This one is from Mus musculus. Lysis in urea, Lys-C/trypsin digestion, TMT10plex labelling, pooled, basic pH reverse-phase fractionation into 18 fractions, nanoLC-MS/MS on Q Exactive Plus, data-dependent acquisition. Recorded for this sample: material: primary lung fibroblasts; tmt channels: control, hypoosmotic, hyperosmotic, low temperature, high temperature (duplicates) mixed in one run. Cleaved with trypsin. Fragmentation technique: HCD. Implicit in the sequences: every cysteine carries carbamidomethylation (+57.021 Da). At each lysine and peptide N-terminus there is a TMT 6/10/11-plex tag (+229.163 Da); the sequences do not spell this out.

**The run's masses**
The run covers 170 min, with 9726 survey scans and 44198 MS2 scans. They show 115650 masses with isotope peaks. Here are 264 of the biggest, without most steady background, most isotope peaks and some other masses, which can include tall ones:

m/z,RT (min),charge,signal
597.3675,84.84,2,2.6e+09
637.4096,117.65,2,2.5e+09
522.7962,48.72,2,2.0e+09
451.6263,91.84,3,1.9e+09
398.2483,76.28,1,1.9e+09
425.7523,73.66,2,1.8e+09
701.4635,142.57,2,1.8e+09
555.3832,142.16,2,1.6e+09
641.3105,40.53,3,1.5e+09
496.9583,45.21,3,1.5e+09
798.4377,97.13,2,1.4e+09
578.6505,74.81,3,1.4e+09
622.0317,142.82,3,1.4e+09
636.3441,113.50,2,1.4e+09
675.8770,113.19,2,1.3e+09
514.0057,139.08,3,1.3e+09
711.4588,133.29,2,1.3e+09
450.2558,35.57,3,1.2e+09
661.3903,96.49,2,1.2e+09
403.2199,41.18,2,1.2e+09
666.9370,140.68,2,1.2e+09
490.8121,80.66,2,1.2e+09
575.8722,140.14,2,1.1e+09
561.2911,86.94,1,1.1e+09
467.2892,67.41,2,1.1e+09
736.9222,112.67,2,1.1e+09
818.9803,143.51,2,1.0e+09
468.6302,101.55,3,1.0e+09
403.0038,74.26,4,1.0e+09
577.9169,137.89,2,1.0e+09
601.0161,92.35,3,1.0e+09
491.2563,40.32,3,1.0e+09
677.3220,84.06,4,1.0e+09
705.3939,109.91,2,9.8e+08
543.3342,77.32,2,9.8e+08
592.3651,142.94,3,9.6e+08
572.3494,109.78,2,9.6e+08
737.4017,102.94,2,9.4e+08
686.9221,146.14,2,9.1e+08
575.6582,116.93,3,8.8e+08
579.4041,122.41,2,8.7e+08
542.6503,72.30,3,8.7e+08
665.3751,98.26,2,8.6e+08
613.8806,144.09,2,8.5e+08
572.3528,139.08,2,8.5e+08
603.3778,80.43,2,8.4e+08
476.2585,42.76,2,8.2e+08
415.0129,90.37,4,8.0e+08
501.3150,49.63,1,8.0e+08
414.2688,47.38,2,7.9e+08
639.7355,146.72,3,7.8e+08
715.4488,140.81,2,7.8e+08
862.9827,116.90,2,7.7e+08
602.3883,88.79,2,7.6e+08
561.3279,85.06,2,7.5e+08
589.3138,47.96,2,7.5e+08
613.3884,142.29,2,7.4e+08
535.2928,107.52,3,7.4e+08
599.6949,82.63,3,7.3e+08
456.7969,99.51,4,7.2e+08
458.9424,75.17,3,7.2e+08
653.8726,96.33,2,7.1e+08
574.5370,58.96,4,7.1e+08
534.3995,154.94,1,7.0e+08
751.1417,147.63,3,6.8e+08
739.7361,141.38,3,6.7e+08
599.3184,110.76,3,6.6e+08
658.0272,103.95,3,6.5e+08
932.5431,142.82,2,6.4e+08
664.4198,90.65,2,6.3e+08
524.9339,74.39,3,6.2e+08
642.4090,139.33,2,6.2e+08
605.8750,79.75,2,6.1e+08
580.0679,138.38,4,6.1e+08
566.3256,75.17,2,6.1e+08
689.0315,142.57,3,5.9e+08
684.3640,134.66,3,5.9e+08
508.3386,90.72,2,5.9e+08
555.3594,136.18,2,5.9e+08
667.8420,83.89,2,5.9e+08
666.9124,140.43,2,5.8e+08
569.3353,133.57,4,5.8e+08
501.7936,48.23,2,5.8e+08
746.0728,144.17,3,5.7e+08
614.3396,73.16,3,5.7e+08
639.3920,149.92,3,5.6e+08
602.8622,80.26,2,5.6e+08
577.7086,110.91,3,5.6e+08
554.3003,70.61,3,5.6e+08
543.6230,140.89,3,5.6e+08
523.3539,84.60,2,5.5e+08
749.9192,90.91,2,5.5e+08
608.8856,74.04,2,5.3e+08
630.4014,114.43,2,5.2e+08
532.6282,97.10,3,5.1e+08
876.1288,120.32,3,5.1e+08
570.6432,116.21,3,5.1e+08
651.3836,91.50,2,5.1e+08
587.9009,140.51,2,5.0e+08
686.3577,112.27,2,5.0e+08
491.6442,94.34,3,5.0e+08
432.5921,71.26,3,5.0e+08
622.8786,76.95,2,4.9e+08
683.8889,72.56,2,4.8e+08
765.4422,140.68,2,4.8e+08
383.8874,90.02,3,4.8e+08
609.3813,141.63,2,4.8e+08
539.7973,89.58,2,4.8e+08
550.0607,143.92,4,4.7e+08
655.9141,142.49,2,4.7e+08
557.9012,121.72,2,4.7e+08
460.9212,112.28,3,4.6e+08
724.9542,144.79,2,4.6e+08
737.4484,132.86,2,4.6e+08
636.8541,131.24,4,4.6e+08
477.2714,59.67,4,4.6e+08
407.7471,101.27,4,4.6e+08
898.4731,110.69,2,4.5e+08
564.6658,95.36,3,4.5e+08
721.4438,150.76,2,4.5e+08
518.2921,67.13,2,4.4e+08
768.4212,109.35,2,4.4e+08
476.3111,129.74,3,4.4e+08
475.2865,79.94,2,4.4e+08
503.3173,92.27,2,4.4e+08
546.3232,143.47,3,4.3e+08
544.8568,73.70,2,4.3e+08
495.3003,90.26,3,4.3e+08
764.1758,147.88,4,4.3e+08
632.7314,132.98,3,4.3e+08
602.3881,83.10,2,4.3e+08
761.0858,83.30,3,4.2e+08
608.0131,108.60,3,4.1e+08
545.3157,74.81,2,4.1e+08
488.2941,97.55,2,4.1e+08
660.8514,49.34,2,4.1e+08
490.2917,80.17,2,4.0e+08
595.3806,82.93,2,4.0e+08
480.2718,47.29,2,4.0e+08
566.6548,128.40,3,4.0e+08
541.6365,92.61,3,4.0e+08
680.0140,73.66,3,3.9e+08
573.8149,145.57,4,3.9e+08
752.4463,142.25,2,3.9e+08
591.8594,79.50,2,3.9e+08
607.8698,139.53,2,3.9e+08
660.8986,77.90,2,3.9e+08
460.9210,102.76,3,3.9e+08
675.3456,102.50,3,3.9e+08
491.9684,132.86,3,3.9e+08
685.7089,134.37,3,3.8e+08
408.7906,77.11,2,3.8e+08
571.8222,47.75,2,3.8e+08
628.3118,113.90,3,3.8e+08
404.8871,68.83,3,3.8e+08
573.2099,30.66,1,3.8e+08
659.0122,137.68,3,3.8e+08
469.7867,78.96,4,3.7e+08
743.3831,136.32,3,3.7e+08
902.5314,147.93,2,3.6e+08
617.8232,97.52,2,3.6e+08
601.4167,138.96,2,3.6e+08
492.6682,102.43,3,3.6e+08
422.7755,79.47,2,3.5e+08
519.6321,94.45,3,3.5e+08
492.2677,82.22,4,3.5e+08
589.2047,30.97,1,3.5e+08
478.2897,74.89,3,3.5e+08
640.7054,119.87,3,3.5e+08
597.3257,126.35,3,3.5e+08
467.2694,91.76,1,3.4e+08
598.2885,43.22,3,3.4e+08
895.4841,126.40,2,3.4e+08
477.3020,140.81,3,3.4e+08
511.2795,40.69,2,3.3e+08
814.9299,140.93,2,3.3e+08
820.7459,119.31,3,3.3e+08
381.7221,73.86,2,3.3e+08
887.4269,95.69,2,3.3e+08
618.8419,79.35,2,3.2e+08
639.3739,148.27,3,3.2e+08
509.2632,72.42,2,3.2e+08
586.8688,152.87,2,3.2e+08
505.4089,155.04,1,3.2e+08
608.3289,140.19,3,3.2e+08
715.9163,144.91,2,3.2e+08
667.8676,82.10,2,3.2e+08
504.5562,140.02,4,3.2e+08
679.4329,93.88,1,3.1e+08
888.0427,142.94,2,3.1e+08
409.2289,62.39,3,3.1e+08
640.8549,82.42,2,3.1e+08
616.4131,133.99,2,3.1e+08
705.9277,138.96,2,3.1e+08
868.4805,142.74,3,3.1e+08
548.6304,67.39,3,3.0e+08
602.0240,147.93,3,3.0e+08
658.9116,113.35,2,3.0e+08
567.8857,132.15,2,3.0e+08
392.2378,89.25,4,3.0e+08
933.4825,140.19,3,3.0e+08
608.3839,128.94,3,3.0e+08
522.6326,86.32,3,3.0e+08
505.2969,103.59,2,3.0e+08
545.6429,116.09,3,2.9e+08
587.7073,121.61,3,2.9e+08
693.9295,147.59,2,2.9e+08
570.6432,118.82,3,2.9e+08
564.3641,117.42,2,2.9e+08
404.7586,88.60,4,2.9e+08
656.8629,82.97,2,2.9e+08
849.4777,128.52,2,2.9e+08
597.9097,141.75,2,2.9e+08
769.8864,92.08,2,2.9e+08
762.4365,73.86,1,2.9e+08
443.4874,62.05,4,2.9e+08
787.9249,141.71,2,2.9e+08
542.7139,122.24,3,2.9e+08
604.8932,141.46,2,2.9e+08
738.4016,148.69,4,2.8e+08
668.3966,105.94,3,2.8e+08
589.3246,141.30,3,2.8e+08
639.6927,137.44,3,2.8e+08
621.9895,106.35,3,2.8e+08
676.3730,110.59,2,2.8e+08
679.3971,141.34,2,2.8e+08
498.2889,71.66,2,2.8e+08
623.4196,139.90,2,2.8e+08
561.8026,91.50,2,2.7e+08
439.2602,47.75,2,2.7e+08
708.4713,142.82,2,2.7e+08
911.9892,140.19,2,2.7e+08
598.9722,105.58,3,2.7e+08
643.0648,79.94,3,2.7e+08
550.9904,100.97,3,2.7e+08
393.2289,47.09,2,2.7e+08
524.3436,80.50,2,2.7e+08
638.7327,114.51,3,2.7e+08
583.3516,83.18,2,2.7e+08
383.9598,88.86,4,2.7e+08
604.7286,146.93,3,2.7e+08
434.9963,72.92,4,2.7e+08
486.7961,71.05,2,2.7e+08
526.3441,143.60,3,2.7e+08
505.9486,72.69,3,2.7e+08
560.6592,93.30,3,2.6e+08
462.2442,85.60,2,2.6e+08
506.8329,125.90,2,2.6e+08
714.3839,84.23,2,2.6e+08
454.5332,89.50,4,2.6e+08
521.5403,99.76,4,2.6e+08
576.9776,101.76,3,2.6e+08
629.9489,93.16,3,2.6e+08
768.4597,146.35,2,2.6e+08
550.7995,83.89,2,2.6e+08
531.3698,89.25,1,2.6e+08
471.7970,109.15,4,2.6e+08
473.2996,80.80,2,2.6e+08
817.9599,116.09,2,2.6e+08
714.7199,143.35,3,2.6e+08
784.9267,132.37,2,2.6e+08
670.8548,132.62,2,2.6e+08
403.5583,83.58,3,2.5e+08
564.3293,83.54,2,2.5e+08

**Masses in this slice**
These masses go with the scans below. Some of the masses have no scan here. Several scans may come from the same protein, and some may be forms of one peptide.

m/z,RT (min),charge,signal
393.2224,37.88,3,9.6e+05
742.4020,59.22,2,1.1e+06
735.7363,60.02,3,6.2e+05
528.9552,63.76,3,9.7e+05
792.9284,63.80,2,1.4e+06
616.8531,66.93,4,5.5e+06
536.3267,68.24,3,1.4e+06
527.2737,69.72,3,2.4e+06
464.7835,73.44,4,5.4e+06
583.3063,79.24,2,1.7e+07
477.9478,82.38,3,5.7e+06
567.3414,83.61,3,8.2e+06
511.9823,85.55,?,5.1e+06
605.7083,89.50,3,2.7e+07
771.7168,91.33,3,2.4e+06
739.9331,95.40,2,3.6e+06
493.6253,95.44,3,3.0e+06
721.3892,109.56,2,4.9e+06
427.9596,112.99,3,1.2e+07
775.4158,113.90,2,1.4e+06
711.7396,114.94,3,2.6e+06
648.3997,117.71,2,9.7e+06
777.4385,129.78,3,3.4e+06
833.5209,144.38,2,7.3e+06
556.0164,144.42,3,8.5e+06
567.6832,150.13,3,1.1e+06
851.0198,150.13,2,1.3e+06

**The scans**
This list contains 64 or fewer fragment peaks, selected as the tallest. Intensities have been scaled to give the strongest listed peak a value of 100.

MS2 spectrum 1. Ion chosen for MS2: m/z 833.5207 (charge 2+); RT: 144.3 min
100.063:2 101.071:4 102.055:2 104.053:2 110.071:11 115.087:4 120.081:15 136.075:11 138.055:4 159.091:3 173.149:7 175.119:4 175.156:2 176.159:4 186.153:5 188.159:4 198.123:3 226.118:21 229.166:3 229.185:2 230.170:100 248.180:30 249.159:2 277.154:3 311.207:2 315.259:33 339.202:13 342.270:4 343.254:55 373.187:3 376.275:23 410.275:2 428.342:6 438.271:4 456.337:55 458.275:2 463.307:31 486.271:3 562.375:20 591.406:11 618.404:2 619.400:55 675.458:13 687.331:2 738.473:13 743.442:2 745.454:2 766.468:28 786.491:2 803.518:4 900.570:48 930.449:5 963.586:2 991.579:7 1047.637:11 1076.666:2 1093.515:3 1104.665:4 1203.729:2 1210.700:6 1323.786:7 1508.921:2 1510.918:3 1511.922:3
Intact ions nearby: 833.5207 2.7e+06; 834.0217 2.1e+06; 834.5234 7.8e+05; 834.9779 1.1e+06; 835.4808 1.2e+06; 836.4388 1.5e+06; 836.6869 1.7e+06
Candidate: ILYFPQIVSK
Conf.: confident
Interpreted peaks: tag ion (230.170), b1 (343.254), b2 (456.337), b3 (619.400), y6 (900.570), a1 (315.259), y2 (463.307), b4 (766.468), y1 (376.275), internal-PQ (226.118), y3 (562.375), imm. F (120.081), internal-PQI (339.202), y4 (675.458), a4 (738.473), a3 (591.406), imm. Y (136.075), y7 (1047.637), y9 (1323.786), b6 (991.579), y8 (1210.700), a2 (428.342), internal-PQIV (438.271), y5 (803.518), imm. Q (101.071), b7 (1104.665), internal-LY (277.154), internal-PQ-CO (198.123), internal-FPQI (486.271), internal-FPQ (373.187), internal-LY-CO (249.159), a7 (1076.666), a6 (963.586), b8 (1203.729), y5-NH3 (786.491)

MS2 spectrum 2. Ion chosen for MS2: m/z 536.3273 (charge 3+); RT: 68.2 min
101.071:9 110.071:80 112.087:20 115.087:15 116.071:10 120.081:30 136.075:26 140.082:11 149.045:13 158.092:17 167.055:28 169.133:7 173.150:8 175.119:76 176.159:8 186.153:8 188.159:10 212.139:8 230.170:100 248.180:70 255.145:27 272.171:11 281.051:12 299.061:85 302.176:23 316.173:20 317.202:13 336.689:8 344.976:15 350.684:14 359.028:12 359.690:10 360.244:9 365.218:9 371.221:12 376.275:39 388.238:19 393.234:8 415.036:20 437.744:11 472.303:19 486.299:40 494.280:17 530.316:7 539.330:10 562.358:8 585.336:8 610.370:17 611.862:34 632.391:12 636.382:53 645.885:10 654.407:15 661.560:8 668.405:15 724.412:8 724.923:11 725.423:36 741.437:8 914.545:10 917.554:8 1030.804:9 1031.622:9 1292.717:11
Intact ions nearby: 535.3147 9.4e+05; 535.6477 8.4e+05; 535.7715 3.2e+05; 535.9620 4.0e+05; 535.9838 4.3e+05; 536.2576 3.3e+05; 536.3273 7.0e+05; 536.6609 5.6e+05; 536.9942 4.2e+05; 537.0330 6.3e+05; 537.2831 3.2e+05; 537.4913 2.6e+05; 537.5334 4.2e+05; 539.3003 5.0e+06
Candidate: SAPKEPPGLPR
Conf.: confident
Interpreted peaks: tag ion (230.170), y1 (175.119), y6 (636.382), b5++ (486.299), b8++ (611.862), y2-NH3 (255.145), imm. R-NH3 (112.087), b2 (388.238), y1-NH3 (158.092), y9++ (610.370), b9++ (668.405), b1 (317.202), y2 (272.171), y5 (539.330), y10++ (645.885), internal-PPGL (365.218), a2 (360.244)

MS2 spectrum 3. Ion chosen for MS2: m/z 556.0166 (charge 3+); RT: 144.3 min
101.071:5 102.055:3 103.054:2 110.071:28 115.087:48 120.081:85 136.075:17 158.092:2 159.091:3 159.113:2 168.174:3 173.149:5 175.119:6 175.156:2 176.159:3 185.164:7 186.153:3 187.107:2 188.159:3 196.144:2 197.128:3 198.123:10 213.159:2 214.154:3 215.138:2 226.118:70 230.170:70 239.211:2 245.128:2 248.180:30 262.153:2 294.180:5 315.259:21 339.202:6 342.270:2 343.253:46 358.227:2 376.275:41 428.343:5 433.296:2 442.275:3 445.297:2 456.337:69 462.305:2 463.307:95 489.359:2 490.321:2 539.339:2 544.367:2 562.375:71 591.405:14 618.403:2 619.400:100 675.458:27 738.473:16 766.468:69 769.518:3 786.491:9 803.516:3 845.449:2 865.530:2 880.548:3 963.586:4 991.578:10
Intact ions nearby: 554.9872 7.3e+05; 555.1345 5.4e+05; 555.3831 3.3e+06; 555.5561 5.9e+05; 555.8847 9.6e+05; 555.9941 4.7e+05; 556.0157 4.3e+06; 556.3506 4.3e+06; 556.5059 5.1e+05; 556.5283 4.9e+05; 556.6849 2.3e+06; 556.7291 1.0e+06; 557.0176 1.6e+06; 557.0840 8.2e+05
Same neutral mass as scan 1, in a different charge state and at about the same time. Recurring here: scan 1's b3, b4, b6, y1, y2, y3, y4 and y5.
Candidate: ILYFPQIVSK
Conf.: confident
Interpreted peaks: b3 (619.400), y2 (463.307), imm. F (120.081), y3 (562.375), tag ion (230.170), internal-PQ (226.118), b4 (766.468), b2 (456.337), b1 (343.253), y1 (376.275), y4 (675.458), a1 (315.259), imm. Y (136.075), a4 (738.473), a3 (591.405), internal-PQ-CO (198.123), b6 (991.578), y5-NH3 (786.491), internal-IV-CO (185.164), internal-PQI (339.202), a2 (428.343), imm. Q (101.071), a6 (963.586), y5 (803.516), y6-NH3++ (442.275), y2-H2O (445.297), y3-H2O (544.367), internal-FP (245.128), internal-VS-CO (159.113), internal-IV (213.159), internal-VS (187.107)

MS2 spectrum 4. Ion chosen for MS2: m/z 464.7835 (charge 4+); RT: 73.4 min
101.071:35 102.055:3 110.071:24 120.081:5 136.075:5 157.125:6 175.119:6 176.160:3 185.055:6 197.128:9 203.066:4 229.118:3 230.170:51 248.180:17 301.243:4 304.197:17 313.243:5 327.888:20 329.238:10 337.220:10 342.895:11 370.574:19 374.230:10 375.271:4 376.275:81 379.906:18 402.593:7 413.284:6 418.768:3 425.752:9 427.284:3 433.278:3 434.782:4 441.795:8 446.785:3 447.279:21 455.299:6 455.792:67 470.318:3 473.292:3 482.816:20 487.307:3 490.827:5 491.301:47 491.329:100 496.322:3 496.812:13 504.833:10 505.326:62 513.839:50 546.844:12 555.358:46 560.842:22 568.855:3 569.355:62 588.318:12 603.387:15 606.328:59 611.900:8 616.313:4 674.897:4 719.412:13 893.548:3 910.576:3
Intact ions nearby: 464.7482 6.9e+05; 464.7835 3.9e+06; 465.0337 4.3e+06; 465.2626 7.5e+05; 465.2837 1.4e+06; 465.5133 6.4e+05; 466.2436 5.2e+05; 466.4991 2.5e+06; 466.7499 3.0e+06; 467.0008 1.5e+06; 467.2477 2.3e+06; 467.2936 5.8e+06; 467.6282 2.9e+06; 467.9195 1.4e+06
Candidate: RRPTLGVQLDDK
Conf.: confident
Interpreted peaks: y1 (376.275), b6++ (455.792), b7++ (505.326), b8++ (569.355), y3 (606.328), tag ion (230.170), y2 (491.301), imm. Q (101.071), b8-NH3++ (560.842), b6-NH3++ (447.279), b8+++ (379.906), b6+++ (304.197), y4 (719.412), b7-NH3++ (496.812), y3-H2O (588.318), b7+++ (337.220), b10-NH3++ (674.897), b7-H2O++ (496.322), b5++ (427.284), b6-NH3 (893.548), b5-NH3++ (418.768), b6-H2O++ (446.785), y2-H2O (473.292), internal-LD (229.118), b6 (910.576)

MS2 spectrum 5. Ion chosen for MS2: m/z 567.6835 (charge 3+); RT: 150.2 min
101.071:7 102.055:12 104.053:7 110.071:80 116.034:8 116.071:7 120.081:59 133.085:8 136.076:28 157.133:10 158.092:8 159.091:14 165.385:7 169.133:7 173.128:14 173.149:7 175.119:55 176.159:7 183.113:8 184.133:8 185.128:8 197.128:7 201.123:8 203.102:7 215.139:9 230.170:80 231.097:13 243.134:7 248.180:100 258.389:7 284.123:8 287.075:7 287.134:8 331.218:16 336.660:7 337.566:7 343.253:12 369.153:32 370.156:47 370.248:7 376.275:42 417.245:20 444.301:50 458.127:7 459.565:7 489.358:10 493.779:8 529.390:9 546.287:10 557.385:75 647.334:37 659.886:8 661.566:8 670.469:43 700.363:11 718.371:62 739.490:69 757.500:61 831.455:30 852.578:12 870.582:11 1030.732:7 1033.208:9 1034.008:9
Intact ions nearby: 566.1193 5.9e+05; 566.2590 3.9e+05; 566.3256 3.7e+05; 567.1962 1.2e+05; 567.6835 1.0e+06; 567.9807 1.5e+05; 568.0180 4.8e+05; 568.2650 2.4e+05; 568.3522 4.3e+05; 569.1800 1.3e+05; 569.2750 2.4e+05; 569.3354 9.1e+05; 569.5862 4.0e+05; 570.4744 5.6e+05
Candidate: TLLLSLLATEIER
Conf.: confident
Interpreted peaks: tag ion (230.170), b3 (557.385), b5-H2O (739.490), y6 (718.371), b5 (757.500), y1 (175.119), b2 (444.301), b4 (670.469), y5 (647.334), y7 (831.455), y3 (417.245), b1 (331.218), internal-LS-CO (173.128), internal-TE (231.097), b6-H2O (852.578), imm. E (102.055), y6-H2O (700.363), b6 (870.582), y4 (546.287), internal-LA-CO (157.133), internal-EI-CO (215.139), a3 (529.390), y2-NH3 (287.134), internal-LS-H2O (183.113), y1-NH3 (158.092), internal-LA (185.128), internal-LS (201.123), internal-EI (243.134), internal-TE-CO (203.102)

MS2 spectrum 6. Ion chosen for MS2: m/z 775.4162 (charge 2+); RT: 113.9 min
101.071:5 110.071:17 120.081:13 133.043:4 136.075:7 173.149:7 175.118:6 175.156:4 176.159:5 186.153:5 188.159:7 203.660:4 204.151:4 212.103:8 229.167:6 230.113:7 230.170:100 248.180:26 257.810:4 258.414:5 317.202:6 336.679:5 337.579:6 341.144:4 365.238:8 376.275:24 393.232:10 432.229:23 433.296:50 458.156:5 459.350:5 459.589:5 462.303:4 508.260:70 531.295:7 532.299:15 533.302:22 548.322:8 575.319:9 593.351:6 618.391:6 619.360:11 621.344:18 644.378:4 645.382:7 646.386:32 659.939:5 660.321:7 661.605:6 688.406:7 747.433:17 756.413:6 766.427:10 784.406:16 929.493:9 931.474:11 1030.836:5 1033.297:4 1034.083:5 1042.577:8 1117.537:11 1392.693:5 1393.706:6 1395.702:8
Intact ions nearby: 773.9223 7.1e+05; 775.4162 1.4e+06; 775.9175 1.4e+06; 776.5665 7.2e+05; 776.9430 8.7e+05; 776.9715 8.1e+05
Candidate: YDIYFADGK
Conf.: confident
Interpreted peaks: tag ion (230.170), b2 (508.260), y2 (433.296), y1 (376.275), b3 (621.344), b4 (784.406), imm. F (120.081), b7 (1117.537), y4 (619.360), b5 (931.474), b1 (393.232), y5 (766.427), y6 (929.493), a1 (365.238), y7 (1042.577), y3 (548.322), y3-NH3 (531.295), imm. Y (136.075), a3 (593.351), a4 (756.413)

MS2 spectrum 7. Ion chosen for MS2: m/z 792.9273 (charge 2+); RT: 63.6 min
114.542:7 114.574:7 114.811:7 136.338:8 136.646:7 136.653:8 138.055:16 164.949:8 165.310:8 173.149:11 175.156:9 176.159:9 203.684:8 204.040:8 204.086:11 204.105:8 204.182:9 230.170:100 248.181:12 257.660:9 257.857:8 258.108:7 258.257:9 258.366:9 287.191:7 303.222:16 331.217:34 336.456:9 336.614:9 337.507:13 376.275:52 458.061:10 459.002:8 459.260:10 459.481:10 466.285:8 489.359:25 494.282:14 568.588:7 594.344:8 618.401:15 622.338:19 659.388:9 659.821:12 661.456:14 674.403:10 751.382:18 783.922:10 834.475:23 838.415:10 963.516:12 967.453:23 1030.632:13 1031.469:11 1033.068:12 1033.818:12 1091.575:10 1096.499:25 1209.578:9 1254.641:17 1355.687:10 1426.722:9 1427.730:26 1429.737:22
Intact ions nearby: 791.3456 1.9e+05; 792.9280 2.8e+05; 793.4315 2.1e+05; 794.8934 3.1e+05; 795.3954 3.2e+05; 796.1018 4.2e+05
Candidate: TYQESEEIK
Conf.: confident
Interpreted peaks: tag ion (230.170), y1 (376.275), b1 (331.217), y2 (489.359), b7 (1096.499), y5 (834.475), b6 (967.453), b3 (622.338), b4 (751.382), y8 (1254.641), a1 (303.222), y3 (618.401), b2 (494.282), y6 (963.516), b5 (838.415), precursor-H2O++ (783.922), y7 (1091.575), b8 (1209.578), a3 (594.344), a2 (466.285)

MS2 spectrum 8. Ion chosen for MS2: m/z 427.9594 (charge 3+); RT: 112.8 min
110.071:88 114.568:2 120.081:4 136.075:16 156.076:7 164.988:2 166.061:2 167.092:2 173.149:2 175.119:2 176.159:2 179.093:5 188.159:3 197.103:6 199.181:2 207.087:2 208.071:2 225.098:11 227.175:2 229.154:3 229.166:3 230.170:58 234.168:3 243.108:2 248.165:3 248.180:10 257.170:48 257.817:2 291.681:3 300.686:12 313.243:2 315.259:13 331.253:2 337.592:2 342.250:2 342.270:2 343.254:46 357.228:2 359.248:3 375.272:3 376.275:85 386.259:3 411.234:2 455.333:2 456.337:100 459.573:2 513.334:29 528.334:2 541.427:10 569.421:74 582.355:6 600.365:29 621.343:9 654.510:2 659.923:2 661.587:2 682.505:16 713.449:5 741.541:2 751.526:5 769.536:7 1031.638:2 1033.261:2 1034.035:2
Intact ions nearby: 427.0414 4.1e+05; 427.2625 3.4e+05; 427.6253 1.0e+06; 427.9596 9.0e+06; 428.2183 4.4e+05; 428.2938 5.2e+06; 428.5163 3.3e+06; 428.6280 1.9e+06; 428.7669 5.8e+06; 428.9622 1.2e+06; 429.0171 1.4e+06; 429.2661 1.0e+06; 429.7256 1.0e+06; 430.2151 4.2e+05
Candidate: LLLLSHK
Conf.: confident
Interpreted peaks: b2 (456.337), imm. H (110.071), y1 (376.275), b3 (569.421), tag ion (230.170), y2++ (257.170), b1 (343.254), y3 (600.365), y2 (513.334), b4 (682.505), a1 (315.259), y3++ (300.686), internal-SH (225.098), a3 (541.427), b5 (769.536), y3-H2O (582.355), internal-SH-CO (197.103), b5-H2O (751.526), y4 (713.449), y3-H2O++ (291.681), y1-NH3 (359.248), internal-SH-H2O (207.087), a5 (741.541), a4 (654.510), internal-LL (227.175), y4++ (357.228), internal-LL-CO (199.181)

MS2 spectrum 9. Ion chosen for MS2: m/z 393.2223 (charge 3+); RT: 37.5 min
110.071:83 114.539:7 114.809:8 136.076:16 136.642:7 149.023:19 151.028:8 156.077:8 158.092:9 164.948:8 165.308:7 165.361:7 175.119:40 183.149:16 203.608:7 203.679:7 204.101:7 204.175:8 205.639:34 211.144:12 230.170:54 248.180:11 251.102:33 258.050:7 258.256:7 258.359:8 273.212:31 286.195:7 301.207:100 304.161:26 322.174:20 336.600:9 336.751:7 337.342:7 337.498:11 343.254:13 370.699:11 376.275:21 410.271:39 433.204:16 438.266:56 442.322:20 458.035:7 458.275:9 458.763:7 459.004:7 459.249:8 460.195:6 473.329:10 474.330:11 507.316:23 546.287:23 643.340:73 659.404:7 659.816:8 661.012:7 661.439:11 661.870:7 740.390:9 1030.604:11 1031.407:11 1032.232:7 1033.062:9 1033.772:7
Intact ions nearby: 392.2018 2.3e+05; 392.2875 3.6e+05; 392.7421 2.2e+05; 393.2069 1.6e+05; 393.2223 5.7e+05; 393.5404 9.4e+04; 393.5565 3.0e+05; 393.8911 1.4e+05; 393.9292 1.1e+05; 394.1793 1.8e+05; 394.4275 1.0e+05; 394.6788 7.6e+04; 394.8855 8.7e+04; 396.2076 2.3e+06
Candidate: AHPPLEER
Conf.: confident
Interpreted peaks: b1 (301.207), imm. H (110.071), y5 (643.340), b2 (438.266), tag ion (230.170), y1 (175.119), a2 (410.271), a1 (273.212), y2 (304.161), y4 (546.287), y5++ (322.174), internal-PL-CO (183.149), y3 (433.204), internal-PL (211.144), y6++ (370.699), y6 (740.390), y1-NH3 (158.092)

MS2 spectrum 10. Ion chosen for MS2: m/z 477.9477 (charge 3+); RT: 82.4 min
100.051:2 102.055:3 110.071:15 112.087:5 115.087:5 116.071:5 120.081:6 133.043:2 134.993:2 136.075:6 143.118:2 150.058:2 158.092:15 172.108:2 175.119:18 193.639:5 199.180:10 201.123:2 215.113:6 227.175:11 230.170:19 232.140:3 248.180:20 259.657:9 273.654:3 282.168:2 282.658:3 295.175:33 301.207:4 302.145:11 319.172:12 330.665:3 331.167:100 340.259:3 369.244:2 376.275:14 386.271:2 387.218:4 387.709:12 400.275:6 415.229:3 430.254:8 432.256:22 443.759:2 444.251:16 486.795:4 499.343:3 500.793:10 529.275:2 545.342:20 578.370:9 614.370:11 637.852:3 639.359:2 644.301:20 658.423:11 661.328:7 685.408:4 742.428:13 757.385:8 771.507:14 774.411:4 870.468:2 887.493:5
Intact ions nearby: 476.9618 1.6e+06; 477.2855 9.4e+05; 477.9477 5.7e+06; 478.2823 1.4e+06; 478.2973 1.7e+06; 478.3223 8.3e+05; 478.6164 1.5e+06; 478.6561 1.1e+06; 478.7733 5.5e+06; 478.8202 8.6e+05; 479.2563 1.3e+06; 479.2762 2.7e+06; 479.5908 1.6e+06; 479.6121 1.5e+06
Candidate: RCDIIIISGR
Conf.: confident
Interpreted peaks: b3++ (331.167), y4 (432.256), b3-NH3 (644.301), y5 (545.342), tag ion (230.170), y1 (175.119), b5++ (444.251), y1-NH3 (158.092), y7 (771.507), y3 (319.172), b4++ (387.709), internal-II (227.175), y3-NH3 (302.145), y6 (658.423), internal-II-CO (199.180), b6++ (500.793), b4-NH3 (757.385), b3 (661.328), y2-NH3 (215.113), imm. R-NH3 (112.087), b5 (887.493), b1++ (193.639), b4 (774.411), y4-NH3 (415.229), y2 (232.140), b2++ (273.654), internal-III (340.259), b5-NH3 (870.468), imm. C(cam) (133.043), b1 (386.271), b2-NH3 (529.275), internal-IS (201.123)
Another precursor seems to contribute: AVVDAGITTK, charge 3, m/z 478.30; its peaks: y1 (376.275), b2 (400.275), b3 (499.343), y3 (578.370), b4 (614.370), b5 (685.408), b6 (742.428)

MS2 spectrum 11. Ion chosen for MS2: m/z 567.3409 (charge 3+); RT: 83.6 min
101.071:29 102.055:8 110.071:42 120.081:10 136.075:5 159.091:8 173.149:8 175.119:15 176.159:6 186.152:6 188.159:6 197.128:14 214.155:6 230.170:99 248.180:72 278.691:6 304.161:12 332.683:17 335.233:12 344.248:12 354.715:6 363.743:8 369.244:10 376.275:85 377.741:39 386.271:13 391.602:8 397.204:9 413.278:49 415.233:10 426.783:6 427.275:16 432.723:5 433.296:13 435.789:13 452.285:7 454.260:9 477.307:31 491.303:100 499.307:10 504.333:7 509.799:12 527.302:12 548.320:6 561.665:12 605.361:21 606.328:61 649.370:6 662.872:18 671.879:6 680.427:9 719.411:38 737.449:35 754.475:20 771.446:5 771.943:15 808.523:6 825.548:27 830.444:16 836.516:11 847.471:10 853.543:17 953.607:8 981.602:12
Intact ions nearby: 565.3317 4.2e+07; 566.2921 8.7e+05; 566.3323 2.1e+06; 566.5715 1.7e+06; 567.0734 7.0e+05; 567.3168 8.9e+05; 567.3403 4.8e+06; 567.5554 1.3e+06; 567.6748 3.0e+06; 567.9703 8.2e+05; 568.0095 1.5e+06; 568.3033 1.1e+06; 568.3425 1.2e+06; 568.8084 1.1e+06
Relative to scan 4, this peptide measures about 156.10 Da lighter. The peaks in common include that scan's y1, y2, y3 and y4. Shifted by that mass, divided by the ion's charge: scan 4's b6 to 754.475 (b5 here), b6++ to 377.741 (b5++ here), b7++ to 427.275 (b6++ here).
Candidate: RPTLGVQLDDK
Conf.: confident
Interpreted peaks: y2 (491.303), tag ion (230.170), y1 (376.275), y3 (606.328), b5++ (377.741), y4 (719.411), b5-NH3 (737.449), imm. Q (101.071), a6 (825.548), b9++ (605.361), b5 (754.475), b10++ (662.872), b6 (853.543), b6++ (427.275), y5-NH3 (830.444), b1 (386.271), precursor-NH3+++ (561.665), b7 (981.602), b6-NH3 (836.516), y5-H2O++ (415.233), y5 (847.471), b4-NH3 (680.427), a7 (953.607)

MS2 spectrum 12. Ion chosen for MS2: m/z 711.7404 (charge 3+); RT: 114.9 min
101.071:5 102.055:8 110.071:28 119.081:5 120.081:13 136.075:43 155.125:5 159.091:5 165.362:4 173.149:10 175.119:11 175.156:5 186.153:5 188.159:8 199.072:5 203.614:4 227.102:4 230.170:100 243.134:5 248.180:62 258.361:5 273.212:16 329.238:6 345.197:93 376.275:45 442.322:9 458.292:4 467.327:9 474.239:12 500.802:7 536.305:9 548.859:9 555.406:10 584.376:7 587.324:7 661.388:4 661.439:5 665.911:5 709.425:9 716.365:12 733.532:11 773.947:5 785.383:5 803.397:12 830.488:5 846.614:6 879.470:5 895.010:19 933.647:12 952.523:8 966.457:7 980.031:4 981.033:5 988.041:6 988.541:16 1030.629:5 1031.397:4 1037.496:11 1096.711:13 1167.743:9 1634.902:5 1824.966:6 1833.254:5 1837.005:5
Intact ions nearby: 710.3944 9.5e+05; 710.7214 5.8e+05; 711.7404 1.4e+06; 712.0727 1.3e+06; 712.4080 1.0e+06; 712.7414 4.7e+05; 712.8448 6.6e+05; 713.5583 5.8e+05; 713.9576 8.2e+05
Candidate: unassigned

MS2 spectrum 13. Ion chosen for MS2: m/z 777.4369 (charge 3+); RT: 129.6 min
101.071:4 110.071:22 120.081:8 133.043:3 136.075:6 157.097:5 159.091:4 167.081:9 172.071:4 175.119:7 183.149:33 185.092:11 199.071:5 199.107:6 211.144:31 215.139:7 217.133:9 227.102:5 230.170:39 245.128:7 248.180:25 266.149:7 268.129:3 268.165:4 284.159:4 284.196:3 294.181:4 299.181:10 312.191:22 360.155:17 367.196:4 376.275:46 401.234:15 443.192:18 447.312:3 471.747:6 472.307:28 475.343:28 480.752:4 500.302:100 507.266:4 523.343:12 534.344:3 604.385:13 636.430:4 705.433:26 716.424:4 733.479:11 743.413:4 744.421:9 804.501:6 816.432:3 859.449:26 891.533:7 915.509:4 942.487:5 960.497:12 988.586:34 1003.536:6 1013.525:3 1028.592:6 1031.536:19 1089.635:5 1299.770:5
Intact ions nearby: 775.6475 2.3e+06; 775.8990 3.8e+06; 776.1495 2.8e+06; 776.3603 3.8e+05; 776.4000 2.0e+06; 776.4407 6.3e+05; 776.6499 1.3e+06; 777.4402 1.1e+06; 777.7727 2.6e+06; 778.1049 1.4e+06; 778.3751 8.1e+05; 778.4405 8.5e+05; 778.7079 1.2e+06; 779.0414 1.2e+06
Candidate: GGGVPFDTAPLTPSVTEVK
Conf.: confident
Interpreted peaks: b4 (500.302), y1 (376.275), tag ion (230.170), y7 (988.586), internal-PL-CO (183.149), internal-PL (211.144), a4 (472.307), y2 (475.343), y4 (705.433), b7 (859.449), internal-PLT (312.191), b9 (1031.536), internal-PFD (360.155), b3 (401.234), y3 (604.385), b8 (960.497), internal-PS (185.092), b6 (744.421), internal-PF-CO (217.133), internal-PS-H2O (167.081), imm. F (120.081), internal-LT (215.139), y6 (891.533), internal-PSV-H2O (266.149), internal-PF (245.128), y5 (804.501), a9 (1003.536), internal-TP (199.107), y10 (1299.770), internal-GV (157.097), b8-H2O (942.487), y8 (1089.635), internal-PSV (284.159), y3-NH3++ (294.181), a6 (716.424), b9-H2O (1013.525)

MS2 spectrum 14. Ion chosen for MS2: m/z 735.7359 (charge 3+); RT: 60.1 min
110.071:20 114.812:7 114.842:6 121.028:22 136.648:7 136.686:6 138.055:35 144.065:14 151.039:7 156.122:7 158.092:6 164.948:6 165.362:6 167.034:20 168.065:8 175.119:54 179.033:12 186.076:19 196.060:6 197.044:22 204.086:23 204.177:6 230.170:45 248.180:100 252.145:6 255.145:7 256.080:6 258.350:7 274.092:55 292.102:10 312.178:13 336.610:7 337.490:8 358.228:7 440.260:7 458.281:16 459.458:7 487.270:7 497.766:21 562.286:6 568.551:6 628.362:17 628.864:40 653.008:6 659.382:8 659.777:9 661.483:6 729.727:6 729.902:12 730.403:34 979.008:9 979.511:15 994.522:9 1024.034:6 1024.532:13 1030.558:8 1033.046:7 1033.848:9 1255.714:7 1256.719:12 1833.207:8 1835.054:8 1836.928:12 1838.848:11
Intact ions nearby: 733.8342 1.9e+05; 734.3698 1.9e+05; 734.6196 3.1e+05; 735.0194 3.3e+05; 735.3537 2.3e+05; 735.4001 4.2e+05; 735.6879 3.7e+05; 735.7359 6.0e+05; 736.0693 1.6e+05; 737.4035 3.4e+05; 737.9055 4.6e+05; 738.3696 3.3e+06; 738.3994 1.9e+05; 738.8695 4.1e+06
Candidate: unidentified

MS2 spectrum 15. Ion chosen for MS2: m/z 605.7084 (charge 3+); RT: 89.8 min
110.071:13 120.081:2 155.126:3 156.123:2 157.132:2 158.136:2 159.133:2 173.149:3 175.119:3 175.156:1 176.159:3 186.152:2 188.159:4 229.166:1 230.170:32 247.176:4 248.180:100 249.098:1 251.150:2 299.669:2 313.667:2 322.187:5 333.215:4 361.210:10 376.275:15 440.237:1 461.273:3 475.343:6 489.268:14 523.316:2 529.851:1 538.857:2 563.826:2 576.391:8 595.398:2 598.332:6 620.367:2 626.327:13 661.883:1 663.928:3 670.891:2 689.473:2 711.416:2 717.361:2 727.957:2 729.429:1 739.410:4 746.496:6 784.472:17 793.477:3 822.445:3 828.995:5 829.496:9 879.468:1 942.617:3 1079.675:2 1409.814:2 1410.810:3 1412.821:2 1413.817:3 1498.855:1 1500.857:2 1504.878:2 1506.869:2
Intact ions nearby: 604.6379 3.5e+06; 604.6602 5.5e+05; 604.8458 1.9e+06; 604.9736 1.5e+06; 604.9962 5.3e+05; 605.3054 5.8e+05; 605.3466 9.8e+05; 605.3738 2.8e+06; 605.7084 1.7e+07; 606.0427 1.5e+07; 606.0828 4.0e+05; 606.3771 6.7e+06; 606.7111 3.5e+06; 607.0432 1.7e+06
Candidate: MHLQKEITK
Conf.: unlikely
Alternatives: MHQLKEITK (unlikely)
These differ by one swap of neighbours.
Interpreted peaks (best match): tag ion (230.170), y1 (376.275), imm. H (110.071), b1 (361.210), a1 (333.215), b4 (739.410), y5++ (538.857), y8++ (727.957), b8-H2O++ (711.416), y5-H2O++ (529.851)

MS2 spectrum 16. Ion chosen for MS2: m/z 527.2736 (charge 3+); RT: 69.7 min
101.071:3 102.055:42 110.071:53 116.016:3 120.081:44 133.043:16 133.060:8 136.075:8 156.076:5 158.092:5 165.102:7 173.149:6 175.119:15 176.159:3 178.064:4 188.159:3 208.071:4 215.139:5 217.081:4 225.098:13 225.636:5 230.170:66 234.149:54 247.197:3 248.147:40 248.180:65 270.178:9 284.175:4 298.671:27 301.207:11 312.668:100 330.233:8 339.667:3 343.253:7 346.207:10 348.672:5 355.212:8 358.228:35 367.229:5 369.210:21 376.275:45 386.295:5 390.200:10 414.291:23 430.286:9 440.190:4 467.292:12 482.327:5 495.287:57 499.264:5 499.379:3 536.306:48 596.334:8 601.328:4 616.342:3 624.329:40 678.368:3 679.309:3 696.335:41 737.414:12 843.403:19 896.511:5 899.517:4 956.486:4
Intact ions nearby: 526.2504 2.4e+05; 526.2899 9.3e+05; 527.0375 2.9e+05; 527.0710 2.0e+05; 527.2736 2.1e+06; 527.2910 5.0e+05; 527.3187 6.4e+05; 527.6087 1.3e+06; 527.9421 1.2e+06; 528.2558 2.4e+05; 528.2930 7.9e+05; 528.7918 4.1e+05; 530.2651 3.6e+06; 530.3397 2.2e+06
Candidate: QHELFCCK
Conf.: confident
Interpreted peaks: b3++ (312.668), tag ion (230.170), b2 (495.287), imm. H (110.071), y2 (536.306), y1 (376.275), imm. F (120.081), imm. E (102.055), y3 (696.335), b3 (624.329), b2++ (248.147), b1 (358.228), b4++ (369.210), y4 (843.403), imm. C(cam) (133.043), a2 (467.292), b4 (737.414), internal-ELF (390.200), a1 (330.233), a3 (596.334), y3++ (348.672), y5 (956.486), imm. Q (101.071), y3-NH3 (679.309)

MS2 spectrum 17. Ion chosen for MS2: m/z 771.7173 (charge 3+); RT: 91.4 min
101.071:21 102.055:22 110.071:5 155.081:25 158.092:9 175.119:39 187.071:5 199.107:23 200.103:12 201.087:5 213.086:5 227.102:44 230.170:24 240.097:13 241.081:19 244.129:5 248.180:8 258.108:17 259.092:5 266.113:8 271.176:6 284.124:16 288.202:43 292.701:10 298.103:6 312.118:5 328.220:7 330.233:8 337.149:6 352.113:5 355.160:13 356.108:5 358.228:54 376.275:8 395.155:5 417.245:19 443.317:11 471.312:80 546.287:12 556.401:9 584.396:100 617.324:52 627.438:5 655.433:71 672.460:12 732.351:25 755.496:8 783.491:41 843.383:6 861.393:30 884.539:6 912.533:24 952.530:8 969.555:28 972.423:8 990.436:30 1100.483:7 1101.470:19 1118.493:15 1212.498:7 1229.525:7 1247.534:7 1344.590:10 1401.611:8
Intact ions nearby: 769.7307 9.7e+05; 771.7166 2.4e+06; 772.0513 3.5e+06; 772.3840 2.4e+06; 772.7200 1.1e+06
Candidate: QLLAQEGPEQEEDAEELR
Conf.: confident
Interpreted peaks: b3 (584.396), b2 (471.312), b4 (655.433), b1 (358.228), y5 (617.324), internal-PE (227.102), y2 (288.202), b5 (783.491), y1 (175.119), y7 (861.393), y8 (990.436), b7 (969.555), internal-GP (155.081), y6 (732.351), b6 (912.533), tag ion (230.170), internal-PE-CO (199.107), imm. E (102.055), imm. Q (101.071), y3 (417.245), internal-EE-H2O (241.081), y9-NH3 (1101.470), internal-QE (258.108), internal-EGP (284.124), y9 (1118.493), internal-PEQ (355.160), internal-QE-H2O (240.097), internal-AQ (200.103), y4 (546.287), a2 (443.317), y11 (1344.590), a3 (556.401), y1-NH3 (158.092), a1 (330.233), a5 (755.496), y12 (1401.611), internal-EGP-H2O (266.113), y8-H2O (972.423), b7-NH3 (952.530), y10 (1247.534), y10-H2O (1229.525), y9-H2O (1100.483), y2-NH3 (271.176), y7-H2O (843.383), a6 (884.539), internal-PEQ-H2O (337.149), internal-EG (187.071), internal-EE (259.092), internal-AE (201.087), a4 (627.438)

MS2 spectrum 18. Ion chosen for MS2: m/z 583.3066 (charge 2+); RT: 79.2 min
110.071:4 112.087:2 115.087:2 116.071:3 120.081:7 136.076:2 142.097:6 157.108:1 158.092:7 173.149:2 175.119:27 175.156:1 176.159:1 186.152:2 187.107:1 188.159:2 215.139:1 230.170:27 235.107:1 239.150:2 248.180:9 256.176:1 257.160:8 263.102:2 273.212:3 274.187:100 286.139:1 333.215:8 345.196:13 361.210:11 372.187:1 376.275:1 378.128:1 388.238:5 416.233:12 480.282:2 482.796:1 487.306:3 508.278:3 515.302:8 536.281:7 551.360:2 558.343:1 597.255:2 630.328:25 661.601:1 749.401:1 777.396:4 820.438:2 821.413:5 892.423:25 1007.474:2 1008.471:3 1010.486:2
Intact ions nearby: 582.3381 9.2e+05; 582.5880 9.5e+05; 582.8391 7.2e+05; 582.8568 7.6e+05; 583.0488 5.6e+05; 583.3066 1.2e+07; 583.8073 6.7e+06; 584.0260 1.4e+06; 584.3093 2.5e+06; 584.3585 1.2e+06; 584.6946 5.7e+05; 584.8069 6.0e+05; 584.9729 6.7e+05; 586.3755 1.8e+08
Candidate: DAVDFDVR
Conf.: confident
Interpreted peaks: y2 (274.187), tag ion (230.170), y1 (175.119), b4 (630.328), b6 (892.423), b1 (345.196), b2 (416.233), y2-NH3 (257.160), b3 (515.302), imm. F (120.081), y1-NH3 (158.092), y4 (536.281), a2 (388.238), y7 (821.413), b5 (777.396), a3 (487.306), internal-DF (263.102), imm. R-NH3 (112.087), internal-DFD (378.128), y2-H2O (256.176), internal-DF-CO (235.107), internal-AVD (286.139), a5 (749.401), y1-H2O (157.108), y3-NH3 (372.187)

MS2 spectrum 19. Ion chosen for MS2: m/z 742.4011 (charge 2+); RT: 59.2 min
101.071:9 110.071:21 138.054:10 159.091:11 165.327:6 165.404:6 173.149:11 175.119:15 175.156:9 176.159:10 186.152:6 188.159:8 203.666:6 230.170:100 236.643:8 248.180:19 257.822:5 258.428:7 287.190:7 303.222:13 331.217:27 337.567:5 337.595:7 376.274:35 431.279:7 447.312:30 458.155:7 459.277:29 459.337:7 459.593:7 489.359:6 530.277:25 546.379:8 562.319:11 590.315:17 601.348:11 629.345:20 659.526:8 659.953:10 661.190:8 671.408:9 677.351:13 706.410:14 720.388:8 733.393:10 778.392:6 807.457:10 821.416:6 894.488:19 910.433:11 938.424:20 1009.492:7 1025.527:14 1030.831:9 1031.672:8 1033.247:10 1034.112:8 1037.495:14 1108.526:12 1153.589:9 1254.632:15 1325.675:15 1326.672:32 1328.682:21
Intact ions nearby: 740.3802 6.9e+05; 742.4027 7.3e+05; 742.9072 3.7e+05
Candidate: TQMSTCVAK
Conf.: confident
Interpreted peaks: tag ion (230.170), y1 (376.274), y2 (447.312), b2 (459.277), b1 (331.217), b6 (938.424), y6 (894.488), b3 (590.315), y4 (706.410), b7 (1037.495), y7 (1025.527), b4 (677.351), a1 (303.222), b8 (1108.526), a6 (910.433), a3 (562.319), precursor-H2O++ (733.393), y5 (807.457), imm. Q (101.071), y8 (1153.589), y3 (546.379), a2 (431.279), a7 (1009.492), b5 (778.392)

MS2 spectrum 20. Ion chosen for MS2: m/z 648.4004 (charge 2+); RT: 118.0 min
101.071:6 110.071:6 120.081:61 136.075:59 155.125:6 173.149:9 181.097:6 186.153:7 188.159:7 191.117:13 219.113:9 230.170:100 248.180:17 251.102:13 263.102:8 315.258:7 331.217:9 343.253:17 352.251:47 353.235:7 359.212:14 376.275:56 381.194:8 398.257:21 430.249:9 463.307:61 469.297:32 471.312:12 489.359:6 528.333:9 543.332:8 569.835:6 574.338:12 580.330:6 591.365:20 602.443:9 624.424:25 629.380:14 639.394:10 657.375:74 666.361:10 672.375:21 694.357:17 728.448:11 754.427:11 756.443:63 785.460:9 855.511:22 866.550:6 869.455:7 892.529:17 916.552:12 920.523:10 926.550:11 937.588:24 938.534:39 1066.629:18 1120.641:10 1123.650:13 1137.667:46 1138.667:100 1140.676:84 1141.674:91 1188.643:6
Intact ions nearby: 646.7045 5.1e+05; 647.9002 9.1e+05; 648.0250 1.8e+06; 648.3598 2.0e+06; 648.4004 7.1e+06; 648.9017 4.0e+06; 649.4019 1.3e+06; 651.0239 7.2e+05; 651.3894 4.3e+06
Candidate: EAILTYK
Conf.: probable
Interpreted peaks: tag ion (230.170), imm. Y (136.075), y1 (376.275), y6++ (469.297), y6 (937.588), a6 (892.529), b1 (359.212), b6 (920.523), precursor-H2O++ (639.394), a1 (331.217), b2 (430.249), b3 (543.332), y5 (866.550)

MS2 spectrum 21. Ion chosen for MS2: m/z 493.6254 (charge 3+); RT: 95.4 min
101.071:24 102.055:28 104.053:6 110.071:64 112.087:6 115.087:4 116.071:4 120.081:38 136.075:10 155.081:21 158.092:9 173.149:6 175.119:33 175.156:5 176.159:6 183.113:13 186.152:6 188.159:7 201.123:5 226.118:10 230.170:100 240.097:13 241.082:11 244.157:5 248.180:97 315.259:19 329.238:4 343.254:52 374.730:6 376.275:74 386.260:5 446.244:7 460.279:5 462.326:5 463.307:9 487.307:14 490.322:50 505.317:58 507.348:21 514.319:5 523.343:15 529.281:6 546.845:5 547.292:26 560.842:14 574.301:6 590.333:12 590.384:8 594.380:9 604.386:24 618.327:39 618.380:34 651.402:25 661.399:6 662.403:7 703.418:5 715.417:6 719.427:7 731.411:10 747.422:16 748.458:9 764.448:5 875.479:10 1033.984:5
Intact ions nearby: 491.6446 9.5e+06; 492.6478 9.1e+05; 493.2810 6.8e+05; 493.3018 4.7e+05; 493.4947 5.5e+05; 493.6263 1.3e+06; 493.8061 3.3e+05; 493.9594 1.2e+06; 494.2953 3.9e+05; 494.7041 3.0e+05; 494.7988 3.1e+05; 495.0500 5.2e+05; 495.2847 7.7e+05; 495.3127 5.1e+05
Candidate: IFQEQVEK
Conf.: confident
Interpreted peaks: tag ion (230.170), y1 (376.275), y2 (505.317), b1 (343.254), b2 (490.322), imm. F (120.081), b3 (618.380), imm. E (102.055), imm. Q (101.071), y3 (604.386), a1 (315.259), b4 (747.422), y2-H2O (487.307), b5 (875.479), a3 (590.384), a4 (719.427), y4-NH3 (715.417), y2-H2O++ (244.157), a2 (462.326)

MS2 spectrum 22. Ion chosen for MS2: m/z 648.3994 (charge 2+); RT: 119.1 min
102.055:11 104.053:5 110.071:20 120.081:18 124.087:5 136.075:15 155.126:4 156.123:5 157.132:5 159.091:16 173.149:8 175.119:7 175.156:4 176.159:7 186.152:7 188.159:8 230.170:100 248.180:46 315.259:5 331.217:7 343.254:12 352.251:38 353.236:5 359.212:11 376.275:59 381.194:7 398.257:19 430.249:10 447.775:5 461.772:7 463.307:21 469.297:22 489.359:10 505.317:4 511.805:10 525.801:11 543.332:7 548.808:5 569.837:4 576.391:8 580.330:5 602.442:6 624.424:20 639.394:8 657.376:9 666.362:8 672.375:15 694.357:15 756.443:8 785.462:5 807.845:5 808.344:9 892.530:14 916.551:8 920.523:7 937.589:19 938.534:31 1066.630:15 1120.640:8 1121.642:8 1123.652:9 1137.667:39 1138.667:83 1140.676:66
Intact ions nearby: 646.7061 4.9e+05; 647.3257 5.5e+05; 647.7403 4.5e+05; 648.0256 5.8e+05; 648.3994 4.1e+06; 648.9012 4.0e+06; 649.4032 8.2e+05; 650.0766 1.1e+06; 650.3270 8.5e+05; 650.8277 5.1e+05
The same precursor as scan 20. Recurring here: scan 20's b1, b2, b3, b6, y1, y6 and y6++.
Candidate: EAILTYK
Conf.: possible
Interpreted peaks: tag ion (230.170), y1 (376.275), y6++ (469.297), y6 (937.589), imm. Y (136.075), a6 (892.530), imm. E (102.055), b1 (359.212), b2 (430.249), precursor-H2O++ (639.394), b3 (543.332), b6 (920.523), a1 (331.217)

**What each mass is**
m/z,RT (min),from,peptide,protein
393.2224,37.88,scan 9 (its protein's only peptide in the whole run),AHPPLEER,Ntan1 (rests on one peptide)
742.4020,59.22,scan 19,TQMSTCVAK,Ckap5
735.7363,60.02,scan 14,unknown,-
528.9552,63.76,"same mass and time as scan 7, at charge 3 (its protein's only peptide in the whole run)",TYQESEEIK,Ccdc186 (rests on one peptide)
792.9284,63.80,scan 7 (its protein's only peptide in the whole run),TYQESEEIK,Ccdc186 (rests on one peptide)
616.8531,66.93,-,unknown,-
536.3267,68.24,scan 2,SAPKEPPGLPR,Znf598
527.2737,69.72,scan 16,QHELFCCK,Znf598
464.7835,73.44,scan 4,RRPTLGVQLDDK,Thoc5
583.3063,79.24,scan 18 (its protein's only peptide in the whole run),DAVDFDVR,Arfgef1 (rests on one peptide)
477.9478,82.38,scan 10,RCDIIIISGR,Hdlbp
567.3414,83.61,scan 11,RPTLGVQLDDK,Thoc5
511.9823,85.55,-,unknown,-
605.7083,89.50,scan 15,MHLQKEITK (only a guess),"Thoc5, if the peptide is right"
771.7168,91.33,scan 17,QLLAQEGPEQEEDAEELR,Arhgef11
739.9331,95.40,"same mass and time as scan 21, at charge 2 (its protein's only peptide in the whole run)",IFQEQVEK,Nr2f2 (or a close relative) (rests on one peptide)
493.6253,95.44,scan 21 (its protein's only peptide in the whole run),IFQEQVEK,Nr2f2 (or a close relative) (rests on one peptide)
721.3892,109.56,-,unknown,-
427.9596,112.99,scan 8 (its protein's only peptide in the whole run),LLLLSHK,Tlcd2 (rests on one peptide)
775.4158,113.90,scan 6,YDIYFADGK,Znf598
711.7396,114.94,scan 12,unknown,-
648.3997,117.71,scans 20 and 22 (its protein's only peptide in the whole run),EAILTYK,Cpa6 (rests on one peptide)
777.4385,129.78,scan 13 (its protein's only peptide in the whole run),GGGVPFDTAPLTPSVTEVK,Ercc5 (rests on one peptide)
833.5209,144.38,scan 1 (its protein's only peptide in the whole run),ILYFPQIVSK,Isoc2b (rests on one peptide)
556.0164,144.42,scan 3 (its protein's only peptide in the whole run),ILYFPQIVSK,Isoc2b (rests on one peptide)
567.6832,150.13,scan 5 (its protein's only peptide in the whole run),TLLLSLLATEIER,Pi4ka (rests on one peptide)
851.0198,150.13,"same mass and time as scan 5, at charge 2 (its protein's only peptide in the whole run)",TLLLSLLATEIER,Pi4ka (rests on one peptide)

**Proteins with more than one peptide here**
- Scans 2, 6 and 16: 3 peptides of E3 ubiquitin-protein ligase ZNF598 (Znf598, Q80YR4). These scans cover residues 96-104, 139-146 and 643-653 of its 908 residues.
- Scans 4 and 11: 2 peptides of THO complex subunit 5 homolog (Thoc5, Q8BKT7). These scans cover residues 325-336 of its 683 residues. Scan 15 may belong here too.